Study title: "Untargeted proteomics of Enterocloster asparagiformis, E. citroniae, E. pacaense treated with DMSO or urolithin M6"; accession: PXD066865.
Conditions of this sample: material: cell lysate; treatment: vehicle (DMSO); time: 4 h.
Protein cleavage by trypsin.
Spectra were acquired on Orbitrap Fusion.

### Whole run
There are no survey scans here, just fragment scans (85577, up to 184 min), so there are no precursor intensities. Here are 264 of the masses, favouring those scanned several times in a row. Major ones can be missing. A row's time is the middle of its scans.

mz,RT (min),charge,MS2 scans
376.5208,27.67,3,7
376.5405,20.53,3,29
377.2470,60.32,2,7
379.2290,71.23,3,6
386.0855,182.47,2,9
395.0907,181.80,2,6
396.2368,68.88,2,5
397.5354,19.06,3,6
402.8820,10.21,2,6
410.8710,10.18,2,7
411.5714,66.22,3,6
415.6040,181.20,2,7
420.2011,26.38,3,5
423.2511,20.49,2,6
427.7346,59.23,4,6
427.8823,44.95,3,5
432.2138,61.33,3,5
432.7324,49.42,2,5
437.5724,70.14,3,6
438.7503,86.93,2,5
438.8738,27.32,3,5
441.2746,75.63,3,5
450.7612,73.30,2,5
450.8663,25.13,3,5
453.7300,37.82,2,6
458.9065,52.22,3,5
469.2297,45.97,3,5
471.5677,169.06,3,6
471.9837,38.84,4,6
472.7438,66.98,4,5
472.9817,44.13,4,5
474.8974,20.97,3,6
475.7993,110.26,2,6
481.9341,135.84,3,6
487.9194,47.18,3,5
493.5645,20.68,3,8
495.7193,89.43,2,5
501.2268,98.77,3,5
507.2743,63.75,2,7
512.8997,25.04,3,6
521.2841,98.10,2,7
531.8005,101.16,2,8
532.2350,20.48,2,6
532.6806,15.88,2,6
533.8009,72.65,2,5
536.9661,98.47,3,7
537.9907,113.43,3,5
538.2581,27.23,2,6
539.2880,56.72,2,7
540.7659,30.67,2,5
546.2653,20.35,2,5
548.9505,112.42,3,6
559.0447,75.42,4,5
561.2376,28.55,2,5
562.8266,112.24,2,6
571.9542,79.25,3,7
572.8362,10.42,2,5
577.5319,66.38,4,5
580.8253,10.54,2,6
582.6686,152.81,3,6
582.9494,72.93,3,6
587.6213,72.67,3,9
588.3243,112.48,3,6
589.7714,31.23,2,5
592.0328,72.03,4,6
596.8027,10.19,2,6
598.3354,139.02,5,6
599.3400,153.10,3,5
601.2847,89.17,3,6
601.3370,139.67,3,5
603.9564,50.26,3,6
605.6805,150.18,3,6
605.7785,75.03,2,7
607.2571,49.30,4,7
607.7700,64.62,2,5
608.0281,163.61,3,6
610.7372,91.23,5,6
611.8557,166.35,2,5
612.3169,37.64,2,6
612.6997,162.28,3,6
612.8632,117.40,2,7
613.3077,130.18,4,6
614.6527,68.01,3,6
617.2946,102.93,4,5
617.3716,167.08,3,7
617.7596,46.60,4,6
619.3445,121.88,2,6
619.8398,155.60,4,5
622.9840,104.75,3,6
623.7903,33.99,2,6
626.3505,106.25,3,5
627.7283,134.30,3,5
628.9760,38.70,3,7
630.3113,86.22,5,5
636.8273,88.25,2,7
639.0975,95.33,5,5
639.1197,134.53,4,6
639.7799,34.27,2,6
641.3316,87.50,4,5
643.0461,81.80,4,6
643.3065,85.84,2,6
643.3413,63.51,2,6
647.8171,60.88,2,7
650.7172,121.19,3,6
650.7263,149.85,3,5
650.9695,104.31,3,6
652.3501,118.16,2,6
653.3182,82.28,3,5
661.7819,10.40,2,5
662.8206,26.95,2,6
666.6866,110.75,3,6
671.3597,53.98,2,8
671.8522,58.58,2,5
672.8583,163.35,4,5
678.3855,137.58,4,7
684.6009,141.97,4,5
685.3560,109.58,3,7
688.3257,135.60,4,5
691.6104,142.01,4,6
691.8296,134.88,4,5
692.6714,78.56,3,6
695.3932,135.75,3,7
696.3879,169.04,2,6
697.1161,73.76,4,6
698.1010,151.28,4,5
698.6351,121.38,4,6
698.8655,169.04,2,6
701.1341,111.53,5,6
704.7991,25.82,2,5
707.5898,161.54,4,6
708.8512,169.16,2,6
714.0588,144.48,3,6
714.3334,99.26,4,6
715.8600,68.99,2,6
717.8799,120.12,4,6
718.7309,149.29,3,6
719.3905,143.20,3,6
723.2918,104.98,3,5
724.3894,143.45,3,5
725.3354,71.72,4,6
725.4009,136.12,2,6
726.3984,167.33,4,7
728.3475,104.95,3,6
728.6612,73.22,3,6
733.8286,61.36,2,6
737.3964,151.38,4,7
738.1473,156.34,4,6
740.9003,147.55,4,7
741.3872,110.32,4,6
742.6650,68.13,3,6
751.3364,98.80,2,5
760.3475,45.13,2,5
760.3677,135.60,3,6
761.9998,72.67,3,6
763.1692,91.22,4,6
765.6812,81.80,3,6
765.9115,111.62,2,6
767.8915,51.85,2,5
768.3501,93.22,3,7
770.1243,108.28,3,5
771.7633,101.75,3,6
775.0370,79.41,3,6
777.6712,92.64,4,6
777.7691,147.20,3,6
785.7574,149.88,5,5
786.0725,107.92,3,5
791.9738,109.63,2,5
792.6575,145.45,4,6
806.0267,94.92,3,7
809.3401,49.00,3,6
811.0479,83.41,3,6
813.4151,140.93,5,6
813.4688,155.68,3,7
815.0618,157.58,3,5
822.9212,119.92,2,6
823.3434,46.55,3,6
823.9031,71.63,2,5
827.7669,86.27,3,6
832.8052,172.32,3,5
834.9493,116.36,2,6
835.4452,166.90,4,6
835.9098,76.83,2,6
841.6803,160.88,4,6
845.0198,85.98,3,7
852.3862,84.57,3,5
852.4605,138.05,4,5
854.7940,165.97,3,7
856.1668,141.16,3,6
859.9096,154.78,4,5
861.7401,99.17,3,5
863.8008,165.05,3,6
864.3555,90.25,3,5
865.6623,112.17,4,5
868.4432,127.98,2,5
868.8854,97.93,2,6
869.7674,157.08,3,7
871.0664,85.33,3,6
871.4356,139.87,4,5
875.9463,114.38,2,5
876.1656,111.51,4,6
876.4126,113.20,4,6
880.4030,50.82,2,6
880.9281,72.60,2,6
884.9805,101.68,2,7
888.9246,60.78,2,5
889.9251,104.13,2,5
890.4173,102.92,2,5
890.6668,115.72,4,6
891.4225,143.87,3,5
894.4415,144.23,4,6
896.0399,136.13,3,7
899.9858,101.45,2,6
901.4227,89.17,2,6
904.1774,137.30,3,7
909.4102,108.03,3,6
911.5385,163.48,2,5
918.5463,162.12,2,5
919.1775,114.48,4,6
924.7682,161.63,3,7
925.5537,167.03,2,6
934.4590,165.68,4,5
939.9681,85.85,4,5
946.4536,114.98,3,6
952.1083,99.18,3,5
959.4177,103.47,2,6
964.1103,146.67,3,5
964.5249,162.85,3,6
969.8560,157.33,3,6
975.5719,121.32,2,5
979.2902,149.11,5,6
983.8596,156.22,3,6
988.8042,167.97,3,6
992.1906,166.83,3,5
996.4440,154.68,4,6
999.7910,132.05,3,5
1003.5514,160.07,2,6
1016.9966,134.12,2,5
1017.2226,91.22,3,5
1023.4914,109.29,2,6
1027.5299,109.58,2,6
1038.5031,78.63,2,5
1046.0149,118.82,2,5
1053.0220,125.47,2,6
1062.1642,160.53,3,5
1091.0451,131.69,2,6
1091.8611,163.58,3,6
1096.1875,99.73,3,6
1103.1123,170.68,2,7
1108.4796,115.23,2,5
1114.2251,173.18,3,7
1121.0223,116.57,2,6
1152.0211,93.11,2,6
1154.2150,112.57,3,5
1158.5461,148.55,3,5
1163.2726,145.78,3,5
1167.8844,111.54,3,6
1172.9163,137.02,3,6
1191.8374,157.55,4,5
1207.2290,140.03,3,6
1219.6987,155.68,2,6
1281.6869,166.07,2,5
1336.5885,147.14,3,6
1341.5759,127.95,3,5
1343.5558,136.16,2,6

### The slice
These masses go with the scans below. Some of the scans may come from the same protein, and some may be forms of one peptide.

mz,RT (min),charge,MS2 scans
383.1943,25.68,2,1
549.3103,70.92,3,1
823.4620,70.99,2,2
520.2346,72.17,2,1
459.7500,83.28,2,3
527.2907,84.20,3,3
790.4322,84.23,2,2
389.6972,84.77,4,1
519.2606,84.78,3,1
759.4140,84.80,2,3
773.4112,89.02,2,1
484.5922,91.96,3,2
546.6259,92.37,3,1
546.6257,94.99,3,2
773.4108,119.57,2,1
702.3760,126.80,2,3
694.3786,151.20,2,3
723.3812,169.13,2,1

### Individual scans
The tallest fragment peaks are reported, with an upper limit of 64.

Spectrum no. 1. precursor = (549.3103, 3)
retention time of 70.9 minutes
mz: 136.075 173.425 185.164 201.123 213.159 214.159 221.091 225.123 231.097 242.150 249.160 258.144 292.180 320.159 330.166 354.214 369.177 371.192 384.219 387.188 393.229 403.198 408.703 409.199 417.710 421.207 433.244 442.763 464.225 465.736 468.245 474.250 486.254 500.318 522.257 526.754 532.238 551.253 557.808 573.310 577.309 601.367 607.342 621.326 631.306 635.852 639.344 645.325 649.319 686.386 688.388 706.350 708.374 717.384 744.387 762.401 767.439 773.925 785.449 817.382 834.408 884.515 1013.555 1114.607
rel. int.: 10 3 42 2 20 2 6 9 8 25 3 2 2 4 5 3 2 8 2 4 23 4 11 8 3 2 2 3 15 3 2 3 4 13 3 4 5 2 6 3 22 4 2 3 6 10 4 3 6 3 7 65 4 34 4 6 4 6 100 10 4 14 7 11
Peptide matches:
#1 VLYGVTEVPSTPAGKK	confident
Source protein: Large ribosomal subunit protein bL17 (rplQ, A0A3E2V8I2, Enterocloster citroniae)
Fragment ions:
500.32 y5
601.37 y6
785.45 y8
393.23 y8^2
884.52 y9
442.76 y9^2
1013.56 y10
1114.61 y11
557.81 y11^2
607.34 y12^2
635.85 y13^2
717.38 y14^2
773.93 y15^2
213.16 b2
433.24 b4
762.40 b7
242.15 y5-NH3^2
292.18 y6-H2O^2
767.44 y8-H2O
708.37 y14-H2O^2
744.39 b7-H2O
185.16 a2
201.12 int. VT
221.09 int. YG
231.10 int. TE
258.14 int. GVT
320.16 int. YGV
330.17 int. VTE
354.21 int. PAGK
387.19 int. GVTE
421.21 int. YGVT
136.08 imm(Y)

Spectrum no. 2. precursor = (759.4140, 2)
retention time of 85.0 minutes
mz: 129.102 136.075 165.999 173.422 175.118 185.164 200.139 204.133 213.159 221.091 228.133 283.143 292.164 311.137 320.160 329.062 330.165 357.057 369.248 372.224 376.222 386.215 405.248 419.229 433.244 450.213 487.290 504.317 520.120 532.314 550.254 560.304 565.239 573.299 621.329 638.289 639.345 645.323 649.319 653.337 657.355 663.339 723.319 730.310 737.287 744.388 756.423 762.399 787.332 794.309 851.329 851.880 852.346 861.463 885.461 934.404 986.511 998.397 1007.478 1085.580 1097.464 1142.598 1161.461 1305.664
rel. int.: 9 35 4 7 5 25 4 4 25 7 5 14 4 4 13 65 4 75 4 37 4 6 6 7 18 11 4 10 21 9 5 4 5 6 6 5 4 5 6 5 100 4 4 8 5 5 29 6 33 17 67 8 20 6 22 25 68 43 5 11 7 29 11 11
Relative to scan 1, the neutral mass is about 128.10 Da lighter. The peaks in common include scan 1's b2, b4 and b7. Shifted by that mass: that scan's y5 to 372.22 (y4 here), y8 to 657.36 (y7 here), y9 to 756.42 (y8 here), y10 to 885.46 (y9 here), y11 to 986.51 (y10 here).
Peptide matches:
#1 VLYGVTEVPSTPAGK	confident
Source protein: Large ribosomal subunit protein bL17 (rplQ, A0A3E2V8I2, Enterocloster citroniae)
Fragment ions:
204.13 y2
372.22 y4
560.30 y6
657.36 y7
756.42 y8
885.46 y9
986.51 y10
1085.58 y11
1142.60 y12
1305.66 y13
653.34 y13^2
213.16 b2
376.22 b3
433.24 b4
532.31 b5
762.40 b7
861.46 b8
129.10 y1-H2O
639.35 y7-H2O
744.39 b7-H2O
185.16 a2
405.25 a4
504.32 a5
221.09 int. YG
320.16 int. YGV
330.17 int. VTE
136.08 imm(Y)

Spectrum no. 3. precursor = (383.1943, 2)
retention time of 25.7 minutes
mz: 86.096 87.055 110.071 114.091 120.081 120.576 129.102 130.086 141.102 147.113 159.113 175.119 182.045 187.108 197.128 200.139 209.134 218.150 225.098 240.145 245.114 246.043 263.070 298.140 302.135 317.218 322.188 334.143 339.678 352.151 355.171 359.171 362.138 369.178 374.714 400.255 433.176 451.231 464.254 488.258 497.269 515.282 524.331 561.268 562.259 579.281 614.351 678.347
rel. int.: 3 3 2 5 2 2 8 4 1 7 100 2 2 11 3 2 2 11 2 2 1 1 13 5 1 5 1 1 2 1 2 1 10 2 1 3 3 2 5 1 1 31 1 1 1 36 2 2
Peptide matches:
#1 SVDM[Oxidation]VAK	confident
Source protein: Large ribosomal subunit protein bL17 (rplQ, A0A3E2V8I2, Enterocloster citroniae)
Fragment ions:
147.11 y1
218.15 y2
317.22 y3
464.25 y4
579.28 y5
678.35 y6
339.68 y6^2
187.11 b2
302.14 b3
129.10 y1-H2O
130.09 y1-NH3
200.14 y2-H2O
400.26 y4-CH4SO
515.28 y5-CH4SO
561.27 y5-H2O
562.26 y5-NH3
614.35 y6-CH4SO
159.11 a2
263.07 int. DM[Oxidation]
362.14 int. VDM[Oxidation]
433.18 int. DM[Oxidation]VA

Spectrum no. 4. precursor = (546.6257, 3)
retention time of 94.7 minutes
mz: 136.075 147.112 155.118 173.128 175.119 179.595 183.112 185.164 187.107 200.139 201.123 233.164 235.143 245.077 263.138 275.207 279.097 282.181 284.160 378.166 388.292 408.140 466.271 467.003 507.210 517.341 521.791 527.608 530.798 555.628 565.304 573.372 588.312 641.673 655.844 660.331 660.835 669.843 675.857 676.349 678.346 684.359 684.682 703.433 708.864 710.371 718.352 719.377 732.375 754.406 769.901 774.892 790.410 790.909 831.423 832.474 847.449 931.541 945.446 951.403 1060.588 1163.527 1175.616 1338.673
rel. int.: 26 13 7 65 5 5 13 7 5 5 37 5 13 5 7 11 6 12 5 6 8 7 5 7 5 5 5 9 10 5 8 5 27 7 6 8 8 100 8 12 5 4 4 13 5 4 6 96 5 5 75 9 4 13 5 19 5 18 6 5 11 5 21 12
Peptide matches:
#1 VTVYDEVEK[Carboxymethyl]EIKK	likely
Source protein: Large ribosomal subunit protein bL17 (rplQ, A0A3E2V8I2, Enterocloster citroniae), if the peptide is right
Fragment ions:
147.11 y1
275.21 y2
388.29 y3
703.43 y5
832.47 y6
931.54 y7
466.27 y7^2
1060.59 y8
530.80 y8^2
1175.62 y9
588.31 y9^2
1338.67 y10
669.84 y10^2
719.38 y11^2
769.90 y12^2
201.12 b2
521.79 y8-H2O^2
660.84 y10-H2O^2
710.37 y11-H2O^2
183.11 b2-H2O
282.18 b3-H2O
173.13 a2
235.14 int. VY-CO
245.08 int. DE
263.14 int. VY
279.10 int. YD
378.17 int. VYD
408.14 int. YDE
507.21 int. VYDE
136.08 imm(Y)

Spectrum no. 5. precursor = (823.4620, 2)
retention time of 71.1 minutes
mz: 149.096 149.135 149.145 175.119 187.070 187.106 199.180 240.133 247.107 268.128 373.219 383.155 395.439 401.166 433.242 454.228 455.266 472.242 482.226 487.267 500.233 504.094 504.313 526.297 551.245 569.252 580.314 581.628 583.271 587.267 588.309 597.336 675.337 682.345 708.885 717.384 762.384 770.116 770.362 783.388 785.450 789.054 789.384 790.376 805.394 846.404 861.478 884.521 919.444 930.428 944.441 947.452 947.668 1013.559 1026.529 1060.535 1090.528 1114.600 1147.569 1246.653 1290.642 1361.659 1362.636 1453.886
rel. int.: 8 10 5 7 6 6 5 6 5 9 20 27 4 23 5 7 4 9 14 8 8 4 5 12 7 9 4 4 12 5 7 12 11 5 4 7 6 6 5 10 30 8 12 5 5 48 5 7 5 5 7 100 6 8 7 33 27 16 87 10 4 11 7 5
The same neutral mass as scan 1, in a different charge state and at about the same time. The peaks in common include scan 1's b4, y8, y9, y10, y11 and y14^2.
Peptide matches:
#1 VLYGVTEVPSTPAGKK	probable
Source protein: Large ribosomal subunit protein bL17 (rplQ, A0A3E2V8I2, Enterocloster citroniae)
Fragment ions:
785.45 y8
884.52 y9
1013.56 y10
1114.60 y11
717.38 y14^2
433.24 b4
861.48 b8
708.89 y14-NH3^2
Looks chimeric with: EGVDVSITGNSTNPTR/2 at m/z 823.90, with y1 175.12, b2 187.07, y3 373.22, b4 401.17, b5 500.23, b6 587.27, y5 588.31, y6 675.34, y7 789.38, y8 846.40, y9 947.45, y10 1060.54, y11 1147.57, y13 1361.66

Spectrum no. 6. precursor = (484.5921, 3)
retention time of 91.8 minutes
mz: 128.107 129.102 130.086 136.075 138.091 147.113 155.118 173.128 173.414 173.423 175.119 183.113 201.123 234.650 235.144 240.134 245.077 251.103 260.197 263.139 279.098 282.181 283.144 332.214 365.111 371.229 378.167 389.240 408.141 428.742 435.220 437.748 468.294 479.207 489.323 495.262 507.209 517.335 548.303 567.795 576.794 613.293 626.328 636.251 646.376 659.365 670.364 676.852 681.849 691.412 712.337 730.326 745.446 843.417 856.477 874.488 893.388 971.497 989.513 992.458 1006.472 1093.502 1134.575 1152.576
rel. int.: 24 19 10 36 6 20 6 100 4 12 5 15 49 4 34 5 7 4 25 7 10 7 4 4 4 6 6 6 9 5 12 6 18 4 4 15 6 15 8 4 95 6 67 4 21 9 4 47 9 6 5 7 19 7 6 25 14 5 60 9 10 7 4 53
Peptide matches:
#1 VTVYDEVEKEIK	confident
Source protein: Large ribosomal subunit protein bL17 (rplQ, A0A3E2V8I2, Enterocloster citroniae)
Fragment ions:
147.11 y1
260.20 y2
389.24 y3
517.34 y4
646.38 y5
745.45 y6
874.49 y7
437.75 y7^2
989.51 y8
495.26 y8^2
1152.58 y9
576.79 y9^2
626.33 y10^2
676.85 y11^2
201.12 b2
129.10 y1-H2O
130.09 y1-NH3
371.23 y3-H2O
856.48 y7-H2O
428.74 y7-H2O^2
971.50 y8-H2O
1134.58 y9-H2O
183.11 b2-H2O
282.18 b3-H2O
173.13 a2
235.14 int. VY-CO
245.08 int. DE
251.10 int. YD-CO
263.14 int. VY
279.10 int. YD
378.17 int. VYD
408.14 int. YDE
507.21 int. VYDE
136.08 imm(Y)

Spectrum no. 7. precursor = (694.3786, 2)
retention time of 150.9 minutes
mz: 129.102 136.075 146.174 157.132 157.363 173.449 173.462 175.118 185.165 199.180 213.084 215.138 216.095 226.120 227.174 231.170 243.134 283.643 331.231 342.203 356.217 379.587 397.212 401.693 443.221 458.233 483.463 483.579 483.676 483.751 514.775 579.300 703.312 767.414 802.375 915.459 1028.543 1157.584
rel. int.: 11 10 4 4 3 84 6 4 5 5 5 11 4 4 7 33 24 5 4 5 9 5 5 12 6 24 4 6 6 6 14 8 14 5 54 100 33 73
Peptide matches:
#1 KGDAAMEVLIELV	confident
Source protein: Large ribosomal subunit protein bL17 (rplQ, A0A3E2V8I2, Enterocloster citroniae)
Fragment ions:
231.17 y2
443.22 b5
703.31 b7
802.38 b8
401.69 b8^2
915.46 b9
458.23 b9^2
1028.54 b10
514.78 b10^2
1157.58 b11
579.30 b11^2
342.20 y3-H2O
199.18 int. LI-CO
215.14 int. IE-CO
227.17 int. LI
243.13 int. IE
356.22 int. LIE

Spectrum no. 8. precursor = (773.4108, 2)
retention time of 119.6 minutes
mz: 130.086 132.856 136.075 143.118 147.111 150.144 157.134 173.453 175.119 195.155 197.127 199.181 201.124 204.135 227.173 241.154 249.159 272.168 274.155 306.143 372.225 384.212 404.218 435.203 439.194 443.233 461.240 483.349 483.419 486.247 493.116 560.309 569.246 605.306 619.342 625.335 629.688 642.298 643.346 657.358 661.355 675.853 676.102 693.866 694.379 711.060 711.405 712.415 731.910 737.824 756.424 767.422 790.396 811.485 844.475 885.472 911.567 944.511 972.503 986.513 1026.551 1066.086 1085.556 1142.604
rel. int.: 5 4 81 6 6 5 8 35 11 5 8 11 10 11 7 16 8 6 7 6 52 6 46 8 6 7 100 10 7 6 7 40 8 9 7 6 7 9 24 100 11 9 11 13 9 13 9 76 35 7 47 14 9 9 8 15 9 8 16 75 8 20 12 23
Relative to scan 2, the neutral mass is about 27.99 Da heavier. Recurring here: scan 2's y2, y4, y7, y8, y9 and y12. Moved by the same mass: scan 2's b2 to 241.15, b3 to 404.22, b4 to 461.24, b5 to 560.31, b7 to 790.40.
Peptide matches:
#1 [Formyl]-VLYGVTEVPSTPAGK	probable
Source protein: Large ribosomal subunit protein bL17 (rplQ, A0A3E2V8I2, Enterocloster citroniae)
Fragment ions:
147.11 y1
204.14 y2
372.23 y4
657.36 y7
756.42 y8
885.47 y9
443.23 y9^2
1142.60 y12
241.15 b2
404.22 b3
461.24 b4
560.31 b5
661.36 b6
790.40 b7
986.51 b9
130.09 y1-NH3
643.35 b6-H2O
197.13 int. VP
201.12 int. VT
136.08 imm(Y)

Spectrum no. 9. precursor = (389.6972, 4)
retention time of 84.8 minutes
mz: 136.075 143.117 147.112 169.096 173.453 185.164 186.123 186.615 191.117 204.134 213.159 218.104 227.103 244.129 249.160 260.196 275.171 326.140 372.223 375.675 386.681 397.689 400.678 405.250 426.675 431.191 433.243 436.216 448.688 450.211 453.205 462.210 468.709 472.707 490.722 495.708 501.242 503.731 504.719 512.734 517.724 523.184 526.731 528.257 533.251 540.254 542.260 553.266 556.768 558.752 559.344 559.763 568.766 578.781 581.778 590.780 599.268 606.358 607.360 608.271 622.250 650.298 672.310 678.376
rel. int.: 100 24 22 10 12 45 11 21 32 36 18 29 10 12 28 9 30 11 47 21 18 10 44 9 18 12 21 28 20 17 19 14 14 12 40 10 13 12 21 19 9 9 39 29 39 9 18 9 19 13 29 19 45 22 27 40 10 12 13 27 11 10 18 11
Against scan 2, this peptide measures about 37.95 Da heavier. Shared peaks include scan 2's b2, b4, y2 and y4. Shifted by that mass, divided by the ion's charge: that scan's y13^2 to 672.31.
Peptide matches:
#1 VLYGVTEVPSTPAGK and a calcium ion in place of two protons (+37.947 Da), position not fixed by the fragments	probable
Source protein: Large ribosomal subunit protein bL17 (rplQ, A0A3E2V8I2, Enterocloster citroniae)
Fragment ions:
147.11 y1
204.13 y2
275.17 y3
372.22 y4
186.62 y4^2
462.21 y9^2
512.73 y10^2
590.78 y12^2
672.31 y13^2
213.16 b2
433.24 b4
186.12 y2-H2O
453.21 y9-H2O^2
503.73 y10-H2O^2
553.27 y11-H2O^2
581.78 y12-H2O^2
185.16 a2
405.25 a4
136.08 imm(Y)

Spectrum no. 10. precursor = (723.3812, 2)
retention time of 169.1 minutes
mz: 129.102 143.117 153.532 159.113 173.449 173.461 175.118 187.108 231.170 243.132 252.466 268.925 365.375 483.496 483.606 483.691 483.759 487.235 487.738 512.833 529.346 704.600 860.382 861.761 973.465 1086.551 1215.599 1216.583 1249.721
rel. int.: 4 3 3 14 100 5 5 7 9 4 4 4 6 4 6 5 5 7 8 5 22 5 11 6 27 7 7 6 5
Peptide matches:
#1 K[Carboxymethyl]GDAAMEVLIELV	unlikely
Source protein: Large ribosomal subunit protein bL17 (rplQ, A0A3E2V8I2, Enterocloster citroniae), if the peptide is right
Fragment ions:
231.17 y2
860.38 b8
973.47 b9
487.24 b9^2
1086.55 b10
1215.60 b11
159.11 a1
487.74 b9^2+i

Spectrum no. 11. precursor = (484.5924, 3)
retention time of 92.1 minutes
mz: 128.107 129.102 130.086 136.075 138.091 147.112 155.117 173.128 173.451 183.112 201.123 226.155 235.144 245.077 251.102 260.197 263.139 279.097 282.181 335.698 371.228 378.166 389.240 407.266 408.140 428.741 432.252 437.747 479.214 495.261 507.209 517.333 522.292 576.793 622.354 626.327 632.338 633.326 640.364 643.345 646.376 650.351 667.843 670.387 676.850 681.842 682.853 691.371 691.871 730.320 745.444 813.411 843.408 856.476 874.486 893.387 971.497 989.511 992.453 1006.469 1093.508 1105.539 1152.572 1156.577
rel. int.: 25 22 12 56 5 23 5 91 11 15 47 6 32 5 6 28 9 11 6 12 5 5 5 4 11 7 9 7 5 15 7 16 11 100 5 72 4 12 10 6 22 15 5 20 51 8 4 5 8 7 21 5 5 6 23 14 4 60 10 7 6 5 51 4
The same precursor as scan 6 and at about the same time. Shared peaks include that scan's y7, y7^2, y8, y8^2, y9, y9^2, y10^2 and y11^2.
Peptide matches:
#1 VTVYDEVEKEIK	confident
Source protein: Large ribosomal subunit protein bL17 (rplQ, A0A3E2V8I2, Enterocloster citroniae)
Fragment ions:
147.11 y1
260.20 y2
389.24 y3
517.33 y4
646.38 y5
745.44 y6
874.49 y7
437.75 y7^2
989.51 y8
495.26 y8^2
1152.57 y9
576.79 y9^2
626.33 y10^2
676.85 y11^2
201.12 b2
129.10 y1-H2O
130.09 y1-NH3
371.23 y3-H2O
856.48 y7-H2O
428.74 y7-H2O^2
971.50 y8-H2O
667.84 y11-H2O^2
183.11 b2-H2O
282.18 b3-H2O
173.13 a2
235.14 int. VY-CO
245.08 int. DE
251.10 int. YD-CO
263.14 int. VY
279.10 int. YD
378.17 int. VYD
408.14 int. YDE
479.21 int. TVYD
507.21 int. VYDE
136.08 imm(Y)

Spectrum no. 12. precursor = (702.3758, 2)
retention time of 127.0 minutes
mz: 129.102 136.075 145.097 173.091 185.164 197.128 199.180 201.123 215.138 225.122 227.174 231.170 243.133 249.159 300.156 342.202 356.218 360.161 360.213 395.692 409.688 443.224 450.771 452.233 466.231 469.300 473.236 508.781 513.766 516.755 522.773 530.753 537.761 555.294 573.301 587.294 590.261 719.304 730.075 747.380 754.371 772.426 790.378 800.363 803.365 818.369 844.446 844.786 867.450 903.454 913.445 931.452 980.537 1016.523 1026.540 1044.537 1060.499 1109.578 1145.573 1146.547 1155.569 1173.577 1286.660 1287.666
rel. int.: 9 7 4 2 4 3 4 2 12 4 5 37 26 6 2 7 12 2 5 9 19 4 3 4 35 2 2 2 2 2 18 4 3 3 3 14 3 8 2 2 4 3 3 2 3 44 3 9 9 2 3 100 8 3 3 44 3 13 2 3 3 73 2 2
Against scan 7, this peptide measures about 15.99 Da heavier. The peaks in common include scan 7's b5 and y2. Shifted by that mass, divided by the ion's charge: scan 7's b7 to 719.30, b8 to 818.37, b8^2 to 409.69, b9 to 931.45, b9^2 to 466.23.
Peptide matches:
#1 KGDAAM[Oxidation]EVLIELV	confident
Source protein: Large ribosomal subunit protein bL17 (rplQ, A0A3E2V8I2, Enterocloster citroniae)
Fragment ions:
231.17 y2
360.21 y3
443.22 b5
590.26 b6
719.30 b7
818.37 b8
409.69 b8^2
931.45 b9
466.23 b9^2
1044.54 b10
522.77 b10^2
1173.58 b11
587.29 b11^2
1286.66 b12
342.20 y3-H2O
754.37 b8-CH4SO
800.36 b8-H2O
867.45 b9-CH4SO
913.45 b9-H2O
980.54 b10-CH4SO
513.77 b10-H2O^2
1109.58 b11-CH4SO
1155.57 b11-H2O
790.38 a8
903.45 a9
199.18 int. LI-CO
215.14 int. IE-CO
225.12 int. IE-H2O
227.17 int. LI
243.13 int. IE
356.22 int. LIE
469.30 int. LIEL
1287.67 b12+i

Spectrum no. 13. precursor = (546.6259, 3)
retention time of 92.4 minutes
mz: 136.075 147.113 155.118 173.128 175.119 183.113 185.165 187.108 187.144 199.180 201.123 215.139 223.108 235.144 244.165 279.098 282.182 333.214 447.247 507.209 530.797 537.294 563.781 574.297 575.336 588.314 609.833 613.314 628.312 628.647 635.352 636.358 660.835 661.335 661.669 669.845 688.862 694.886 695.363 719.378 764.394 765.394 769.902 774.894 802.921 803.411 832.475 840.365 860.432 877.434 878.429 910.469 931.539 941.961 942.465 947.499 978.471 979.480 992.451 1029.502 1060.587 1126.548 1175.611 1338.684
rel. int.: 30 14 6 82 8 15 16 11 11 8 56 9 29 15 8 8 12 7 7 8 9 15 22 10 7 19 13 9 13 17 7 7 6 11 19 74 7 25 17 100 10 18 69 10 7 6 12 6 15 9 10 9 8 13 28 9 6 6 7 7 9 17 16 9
Compared with scan 11, the neutral mass is about 186.10 Da heavier. The peaks in common include that scan's b2 and y1. Moved by the same mass, divided by the ion's charge: scan 11's y3 to 575.34 (y4 here), y5 to 832.48 (y6 here), y6 to 931.54 (y7 here), y7 to 1060.59 (y8 here), y7^2 to 530.80 (y8^2 here).
Peptide matches:
#1 VTVYDEVEKEIK[Carboxymethyl]K	likely
Source protein: Large ribosomal subunit protein bL17 (rplQ, A0A3E2V8I2, Enterocloster citroniae), if the peptide is right
Fragment ions:
147.11 y1
333.21 y2
575.34 y4
832.48 y6
931.54 y7
1060.59 y8
530.80 y8^2
1175.61 y9
588.31 y9^2
1338.68 y10
669.85 y10^2
719.38 y11^2
769.90 y12^2
201.12 b2
215.14 y3-NH3^2
660.84 y10-H2O^2
661.34 y10-NH3^2
183.11 b2-H2O
282.18 b3-H2O
173.13 a2
279.10 int. YD
507.21 int. VYDE
136.08 imm(Y)

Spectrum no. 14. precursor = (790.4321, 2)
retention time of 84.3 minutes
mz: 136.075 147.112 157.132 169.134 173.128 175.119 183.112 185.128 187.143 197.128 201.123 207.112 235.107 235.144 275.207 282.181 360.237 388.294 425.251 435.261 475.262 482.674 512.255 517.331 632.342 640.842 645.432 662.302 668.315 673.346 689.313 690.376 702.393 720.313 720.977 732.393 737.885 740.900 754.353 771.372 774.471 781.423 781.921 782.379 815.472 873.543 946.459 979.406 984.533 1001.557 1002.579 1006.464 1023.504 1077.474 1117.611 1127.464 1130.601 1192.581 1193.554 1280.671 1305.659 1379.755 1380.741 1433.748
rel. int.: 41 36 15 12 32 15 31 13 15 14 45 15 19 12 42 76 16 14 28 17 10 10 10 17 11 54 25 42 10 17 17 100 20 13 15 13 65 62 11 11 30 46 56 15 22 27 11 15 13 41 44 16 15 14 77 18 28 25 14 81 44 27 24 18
Against scan 11, the neutral mass is about 128.09 Da heavier. Shared peaks include scan 11's b2 and y1. Moved by the same mass: that scan's y2 to 388.29 (y3 here), y3 to 517.33 (y4 here), y4 to 645.43 (y5 here), y5 to 774.47 (y6 here), y6 to 873.54 (y7 here).
Peptide matches:
#1 VTVYDEVEKEIKK	confident
Source protein: Large ribosomal subunit protein bL17 (rplQ, A0A3E2V8I2, Enterocloster citroniae)
Fragment ions:
147.11 y1
275.21 y2
388.29 y3
517.33 y4
645.43 y5
774.47 y6
873.54 y7
1002.58 y8
1117.61 y9
1280.67 y10
640.84 y10^2
1379.76 y11
690.38 y11^2
740.90 y12^2
201.12 b2
1192.58 b10
1305.66 b11
1433.75 b12
732.39 y12-NH3^2
183.11 b2-H2O
282.18 b3-H2O
689.31 b6-H2O
173.13 a2
781.42 precursor-H2O^2
781.92 precursor-NH3^2
136.08 imm(Y)
Looks chimeric with: YASQEWLNLDGKR/2 at m/z 790.40, with y1 175.12, b2 235.11, y3 360.24, y4 475.26, y6 702.39, y7 815.47, y8 1001.56, y9 1130.60

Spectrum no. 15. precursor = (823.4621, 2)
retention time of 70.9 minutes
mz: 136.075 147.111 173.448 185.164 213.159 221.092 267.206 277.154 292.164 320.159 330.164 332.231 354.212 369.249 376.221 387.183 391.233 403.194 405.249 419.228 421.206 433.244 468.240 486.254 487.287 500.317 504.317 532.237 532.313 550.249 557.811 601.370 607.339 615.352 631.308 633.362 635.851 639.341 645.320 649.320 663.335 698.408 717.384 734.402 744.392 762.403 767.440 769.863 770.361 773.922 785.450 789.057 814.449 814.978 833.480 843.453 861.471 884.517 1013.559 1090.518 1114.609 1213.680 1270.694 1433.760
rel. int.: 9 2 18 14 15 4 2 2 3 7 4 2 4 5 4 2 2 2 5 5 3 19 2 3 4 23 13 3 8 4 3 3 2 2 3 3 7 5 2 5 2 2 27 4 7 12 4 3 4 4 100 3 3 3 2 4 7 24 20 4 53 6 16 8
Same precursor as scan 5 and at about the same time. Recurring here: scan 5's b4, b8, y8, y9, y10, y11 and y14^2.
Peptide matches:
#1 VLYGVTEVPSTPAGKK	confident
Source protein: Large ribosomal subunit protein bL17 (rplQ, A0A3E2V8I2, Enterocloster citroniae)
Fragment ions:
147.11 y1
332.23 y3
500.32 y5
601.37 y6
785.45 y8
884.52 y9
1013.56 y10
1114.61 y11
557.81 y11^2
1213.68 y12
607.34 y12^2
1270.69 y13
635.85 y13^2
1433.76 y14
717.38 y14^2
773.92 y15^2
213.16 b2
376.22 b3
433.24 b4
532.31 b5
633.36 b6
762.40 b7
861.47 b8
767.44 y8-H2O
615.35 b6-H2O
744.39 b7-H2O
843.45 b8-H2O
185.16 a2
405.25 a4
504.32 a5
833.48 a8
814.45 precursor-H2O^2
221.09 int. YG
277.15 int. LY
320.16 int. YGV
330.16 int. VTE
354.21 int. PAGK
421.21 int. YGVT
136.08 imm(Y)

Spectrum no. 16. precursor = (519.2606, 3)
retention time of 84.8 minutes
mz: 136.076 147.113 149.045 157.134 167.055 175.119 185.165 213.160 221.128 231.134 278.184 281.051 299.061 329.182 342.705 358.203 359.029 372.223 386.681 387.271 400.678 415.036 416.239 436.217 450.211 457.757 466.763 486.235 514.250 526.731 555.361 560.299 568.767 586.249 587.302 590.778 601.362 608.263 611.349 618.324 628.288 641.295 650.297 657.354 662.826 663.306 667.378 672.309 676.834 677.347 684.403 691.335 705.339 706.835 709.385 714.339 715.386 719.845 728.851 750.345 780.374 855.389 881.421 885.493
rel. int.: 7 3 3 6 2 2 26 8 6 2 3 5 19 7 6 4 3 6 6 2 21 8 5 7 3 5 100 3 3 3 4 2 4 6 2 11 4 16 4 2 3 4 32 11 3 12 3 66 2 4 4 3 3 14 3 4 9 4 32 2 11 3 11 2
Same neutral mass as scan 9, at another charge and at about the same time. Recurring here: that scan's b2, y1, y4, y12^2 and y13^2.
Peptide matches:
#1 VLYGVTEVPSTPAGK, carrying a calcium ion in place of two protons (+37.947 Da) at an undetermined site	probable
Source protein: Large ribosomal subunit protein bL17 (rplQ, A0A3E2V8I2, Enterocloster citroniae)
Fragment ions:
147.11 y1
372.22 y4
560.30 y6
657.35 y7
329.18 y7^2
590.78 y12^2
672.31 y13^2
728.85 y14^2
486.24 y14^3
213.16 b2
663.31 y13-H2O^2
719.85 y14-H2O^2
185.17 a2
136.08 imm(Y)

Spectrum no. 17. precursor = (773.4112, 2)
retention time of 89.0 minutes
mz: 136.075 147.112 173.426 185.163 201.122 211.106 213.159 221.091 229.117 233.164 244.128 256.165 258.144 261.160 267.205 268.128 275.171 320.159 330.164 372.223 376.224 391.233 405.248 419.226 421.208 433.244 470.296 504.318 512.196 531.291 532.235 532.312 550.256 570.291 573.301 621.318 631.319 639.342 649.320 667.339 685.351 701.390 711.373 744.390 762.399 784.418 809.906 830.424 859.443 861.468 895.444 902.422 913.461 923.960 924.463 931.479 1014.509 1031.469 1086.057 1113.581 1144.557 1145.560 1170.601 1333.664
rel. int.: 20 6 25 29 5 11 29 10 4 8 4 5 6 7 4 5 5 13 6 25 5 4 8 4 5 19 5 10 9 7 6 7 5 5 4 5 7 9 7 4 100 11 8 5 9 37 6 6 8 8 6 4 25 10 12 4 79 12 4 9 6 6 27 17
Relative to scan 2, this peptide measures about 27.99 Da heavier. The peaks in common include scan 2's b2, b3, b4, b5, b7, b8 and y4. Moved by the same mass: that scan's y7 to 685.35, y8 to 784.42, y9 to 913.46, y10 to 1014.51, y11 to 1113.58.
Peptide matches:
#1 VLYGVTEVPS[Formyl]TPAGK	likely
#2 VLYGVTEVPST[Formyl]PAGK	unlikely
Same sequence; the site is what is uncertain.
Source protein: Large ribosomal subunit protein bL17 (rplQ, A0A3E2V8I2, Enterocloster citroniae)
Fragment ions, taking the likeliest candidate:
147.11 y1
275.17 y3
372.22 y4
685.35 y7
784.42 y8
913.46 y9
1014.51 y10
1113.58 y11
1170.60 y12
1333.66 y13
667.34 y13^2
213.16 b2
376.22 b3
433.24 b4
532.31 b5
762.40 b7
861.47 b8
258.14 y3-NH3
570.29 y6-H2O
895.44 y9-H2O
744.39 b7-H2O
185.16 a2
405.25 a4
504.32 a5
201.12 int. VT
211.11 int. EV-H2O
221.09 int. YG
229.12 int. EV
320.16 int. YGV
330.16 int. VTE
421.21 int. YGVT
136.08 imm(Y)

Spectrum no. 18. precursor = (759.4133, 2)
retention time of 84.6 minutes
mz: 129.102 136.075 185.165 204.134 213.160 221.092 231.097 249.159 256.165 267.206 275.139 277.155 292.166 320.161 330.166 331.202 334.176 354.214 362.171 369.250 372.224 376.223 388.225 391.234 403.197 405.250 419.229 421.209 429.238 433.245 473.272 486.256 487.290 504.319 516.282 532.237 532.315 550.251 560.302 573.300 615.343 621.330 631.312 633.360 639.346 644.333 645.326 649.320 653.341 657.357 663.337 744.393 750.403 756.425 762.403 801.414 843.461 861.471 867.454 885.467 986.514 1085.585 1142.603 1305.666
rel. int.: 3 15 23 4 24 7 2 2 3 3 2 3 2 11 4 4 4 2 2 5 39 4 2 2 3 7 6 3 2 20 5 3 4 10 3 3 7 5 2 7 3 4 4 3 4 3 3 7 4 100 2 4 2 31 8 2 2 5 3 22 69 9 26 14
Same precursor as scan 2 and at about the same time. The peaks in common include scan 2's y7, y8, y9, y10, y11, y12, y13 and y13^2.
Peptide matches:
#1 VLYGVTEVPSTPAGK	confident
Source protein: Large ribosomal subunit protein bL17 (rplQ, A0A3E2V8I2, Enterocloster citroniae)
Fragment ions:
204.13 y2
372.22 y4
473.27 y5
560.30 y6
657.36 y7
756.43 y8
885.47 y9
986.51 y10
1085.59 y11
1142.60 y12
1305.67 y13
653.34 y13^2
213.16 b2
376.22 b3
433.25 b4
532.32 b5
633.36 b6
762.40 b7
861.47 b8
129.10 y1-H2O
354.21 y4-H2O
639.35 y7-H2O
867.45 y9-H2O
644.33 y13-H2O^2
744.39 b7-H2O
843.46 b8-H2O
185.17 a2
405.25 a4
504.32 a5
750.40 precursor-H2O^2
221.09 int. YG
231.10 int. TE
249.16 int. LY-CO
277.16 int. LY
320.16 int. YGV
330.17 int. VTE
334.18 int. LYG
421.21 int. YGVT
429.24 int. VTEV
136.08 imm(Y)

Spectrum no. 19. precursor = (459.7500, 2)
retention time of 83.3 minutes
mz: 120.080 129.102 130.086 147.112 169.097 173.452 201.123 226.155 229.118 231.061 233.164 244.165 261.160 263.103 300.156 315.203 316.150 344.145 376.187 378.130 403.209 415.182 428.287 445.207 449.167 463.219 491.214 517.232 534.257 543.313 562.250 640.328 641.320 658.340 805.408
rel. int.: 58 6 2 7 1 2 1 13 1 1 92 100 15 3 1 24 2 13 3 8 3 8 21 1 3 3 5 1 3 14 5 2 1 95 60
Peptide matches:
#1 LFDDIAPK	confident
Source protein: Large ribosomal subunit protein bL17 (rplQ, A0A3E2V8I2, Enterocloster citroniae)
Fragment ions:
147.11 y1
244.17 y2
315.20 y3
428.29 y4
543.31 y5
658.34 y6
805.41 y7
403.21 y7^2
261.16 b2
376.19 b3
491.21 b4
129.10 y1-H2O
130.09 y1-NH3
226.16 y2-H2O
640.33 y6-H2O
641.32 y6-NH3
233.16 a2
463.22 a4
169.10 int. AP
201.12 int. DI-CO
229.12 int. DI
231.06 int. DD
263.10 int. FD
300.16 int. DIA
344.15 int. DDI
378.13 int. FDD
415.18 int. DDIA
120.08 imm(F)

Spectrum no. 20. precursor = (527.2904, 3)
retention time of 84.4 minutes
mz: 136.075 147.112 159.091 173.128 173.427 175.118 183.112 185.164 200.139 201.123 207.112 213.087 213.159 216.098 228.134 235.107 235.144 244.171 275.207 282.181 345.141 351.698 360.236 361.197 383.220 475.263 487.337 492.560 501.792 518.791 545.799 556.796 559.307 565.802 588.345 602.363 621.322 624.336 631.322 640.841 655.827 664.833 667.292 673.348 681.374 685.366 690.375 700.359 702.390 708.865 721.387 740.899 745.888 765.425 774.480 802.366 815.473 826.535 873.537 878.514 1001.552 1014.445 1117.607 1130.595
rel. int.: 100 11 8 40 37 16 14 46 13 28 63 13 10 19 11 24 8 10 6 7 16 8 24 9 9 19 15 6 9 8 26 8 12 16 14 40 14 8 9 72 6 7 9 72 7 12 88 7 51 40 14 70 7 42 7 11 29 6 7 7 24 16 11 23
The same neutral mass as scan 14, at another charge and at about the same time. Shared peaks include scan 14's y1, y2, y6, y7, y9, y10^2, y11^2 and y12^2.
Peptide matches:
#1 VTVYDEVEKEIKK	confident
Source protein: Large ribosomal subunit protein bL17 (rplQ, A0A3E2V8I2, Enterocloster citroniae)
Fragment ions:
147.11 y1
275.21 y2
774.48 y6
873.54 y7
501.79 y8^2
1117.61 y9
559.31 y9^2
640.84 y10^2
690.38 y11^2
740.90 y12^2
201.12 b2
681.37 y11-H2O^2
183.11 b2-H2O
282.18 b3-H2O
708.87 b12-NH3^2
173.13 a2
136.08 imm(Y)
Looks chimeric with: YASQEWLNLDGKR/3 at m/z 527.27, with y1 175.12, b2 235.11, y3 360.24, y4 475.26, y5 588.35, y6 702.39, y7 815.47, y8 1001.55, y9 1130.60

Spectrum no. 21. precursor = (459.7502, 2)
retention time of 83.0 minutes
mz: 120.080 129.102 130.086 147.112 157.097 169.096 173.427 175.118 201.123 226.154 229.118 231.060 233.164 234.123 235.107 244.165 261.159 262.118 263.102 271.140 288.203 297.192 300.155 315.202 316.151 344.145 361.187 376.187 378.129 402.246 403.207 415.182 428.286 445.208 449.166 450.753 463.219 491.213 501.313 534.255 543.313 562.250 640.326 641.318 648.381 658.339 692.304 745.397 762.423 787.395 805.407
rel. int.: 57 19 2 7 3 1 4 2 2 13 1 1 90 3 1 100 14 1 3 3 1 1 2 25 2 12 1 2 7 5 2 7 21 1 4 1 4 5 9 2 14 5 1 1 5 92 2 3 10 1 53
Same precursor as scan 19 and at about the same time. Shared peaks include that scan's y1, y2, y3, y4, y5, y6, y7 and y7^2.
Peptide matches:
#1 LFDDIAPK	confident
Source protein: Large ribosomal subunit protein bL17 (rplQ, A0A3E2V8I2, Enterocloster citroniae)
Fragment ions:
147.11 y1
244.17 y2
315.20 y3
428.29 y4
543.31 y5
658.34 y6
805.41 y7
403.21 y7^2
261.16 b2
376.19 b3
491.21 b4
129.10 y1-H2O
130.09 y1-NH3
226.15 y2-H2O
297.19 y3-H2O
640.33 y6-H2O
641.32 y6-NH3
787.40 y7-H2O
233.16 a2
463.22 a4
169.10 int. AP
201.12 int. DI-CO
229.12 int. DI
231.06 int. DD
235.11 int. FD-CO
263.10 int. FD
300.16 int. DIA
344.15 int. DDI
378.13 int. FDD
415.18 int. DDIA
120.08 imm(F)
Looks chimeric with: GVNFVNLR/2 at m/z 459.76, with b2 157.10, y1 175.12, b3 271.14, y2 288.20, y3 402.25, y4 501.31, y5 648.38, y6 762.42

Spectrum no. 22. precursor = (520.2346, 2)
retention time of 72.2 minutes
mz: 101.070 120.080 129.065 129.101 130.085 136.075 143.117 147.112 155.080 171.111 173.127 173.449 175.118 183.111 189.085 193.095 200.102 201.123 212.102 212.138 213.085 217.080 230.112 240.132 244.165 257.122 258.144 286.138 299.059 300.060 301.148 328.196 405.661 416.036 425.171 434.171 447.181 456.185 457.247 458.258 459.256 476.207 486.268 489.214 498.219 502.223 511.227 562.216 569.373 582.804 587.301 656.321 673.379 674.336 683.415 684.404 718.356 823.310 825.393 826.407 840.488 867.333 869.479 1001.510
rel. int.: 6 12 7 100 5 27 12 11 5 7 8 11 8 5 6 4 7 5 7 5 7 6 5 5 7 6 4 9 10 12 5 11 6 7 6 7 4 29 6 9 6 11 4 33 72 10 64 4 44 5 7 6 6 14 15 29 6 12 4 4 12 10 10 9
Peptide matches: none found

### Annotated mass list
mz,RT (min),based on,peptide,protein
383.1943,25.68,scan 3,SVDM[Oxidation]VAK,rplQ
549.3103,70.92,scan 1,VLYGVTEVPSTPAGKK,rplQ
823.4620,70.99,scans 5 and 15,VLYGVTEVPSTPAGKK,rplQ
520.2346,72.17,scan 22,unlabelled,-
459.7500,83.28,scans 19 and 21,LFDDIAPK,rplQ
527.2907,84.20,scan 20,VTVYDEVEKEIKK,rplQ
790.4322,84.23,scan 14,VTVYDEVEKEIKK,rplQ
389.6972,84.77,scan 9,VLYGVTEVPSTPAGK + a calcium ion in place of two protons (+37.947 Da) (site open),rplQ
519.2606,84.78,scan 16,VLYGVTEVPSTPAGK with a calcium ion in place of two protons (+37.947 Da); the site is not settled,rplQ
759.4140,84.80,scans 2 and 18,VLYGVTEVPSTPAGK,rplQ
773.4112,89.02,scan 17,VLYGVTEVPS[Formyl]TPAGK (site uncertain),rplQ
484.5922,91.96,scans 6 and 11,VTVYDEVEKEIK,rplQ
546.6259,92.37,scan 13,VTVYDEVEKEIK[Carboxymethyl]K (uncertain),"rplQ, if the peptide is right"
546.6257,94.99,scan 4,VTVYDEVEK[Carboxymethyl]EIKK (uncertain),"rplQ, if the peptide is right"
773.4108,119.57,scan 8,[Formyl]-VLYGVTEVPSTPAGK,rplQ
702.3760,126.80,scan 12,KGDAAM[Oxidation]EVLIELV,rplQ
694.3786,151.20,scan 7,KGDAAMEVLIELV,rplQ
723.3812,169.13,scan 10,K[Carboxymethyl]GDAAMEVLIELV (only a guess),"rplQ, if the peptide is right"

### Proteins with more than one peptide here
- Scans 1, 2, 3, 5, 6, 7, 8, 9, 11, 12, 14, 15, 16, 17, 18, 19, 20 and 21: 7 peptides of Large ribosomal subunit protein bL17 (rplQ, A0A3E2V8I2, Enterocloster citroniae). These scans cover residues 87-99, 114-129, 134-148 and 166-178 of its 178 residues. Scans 4, 10 and 13 may belong here too.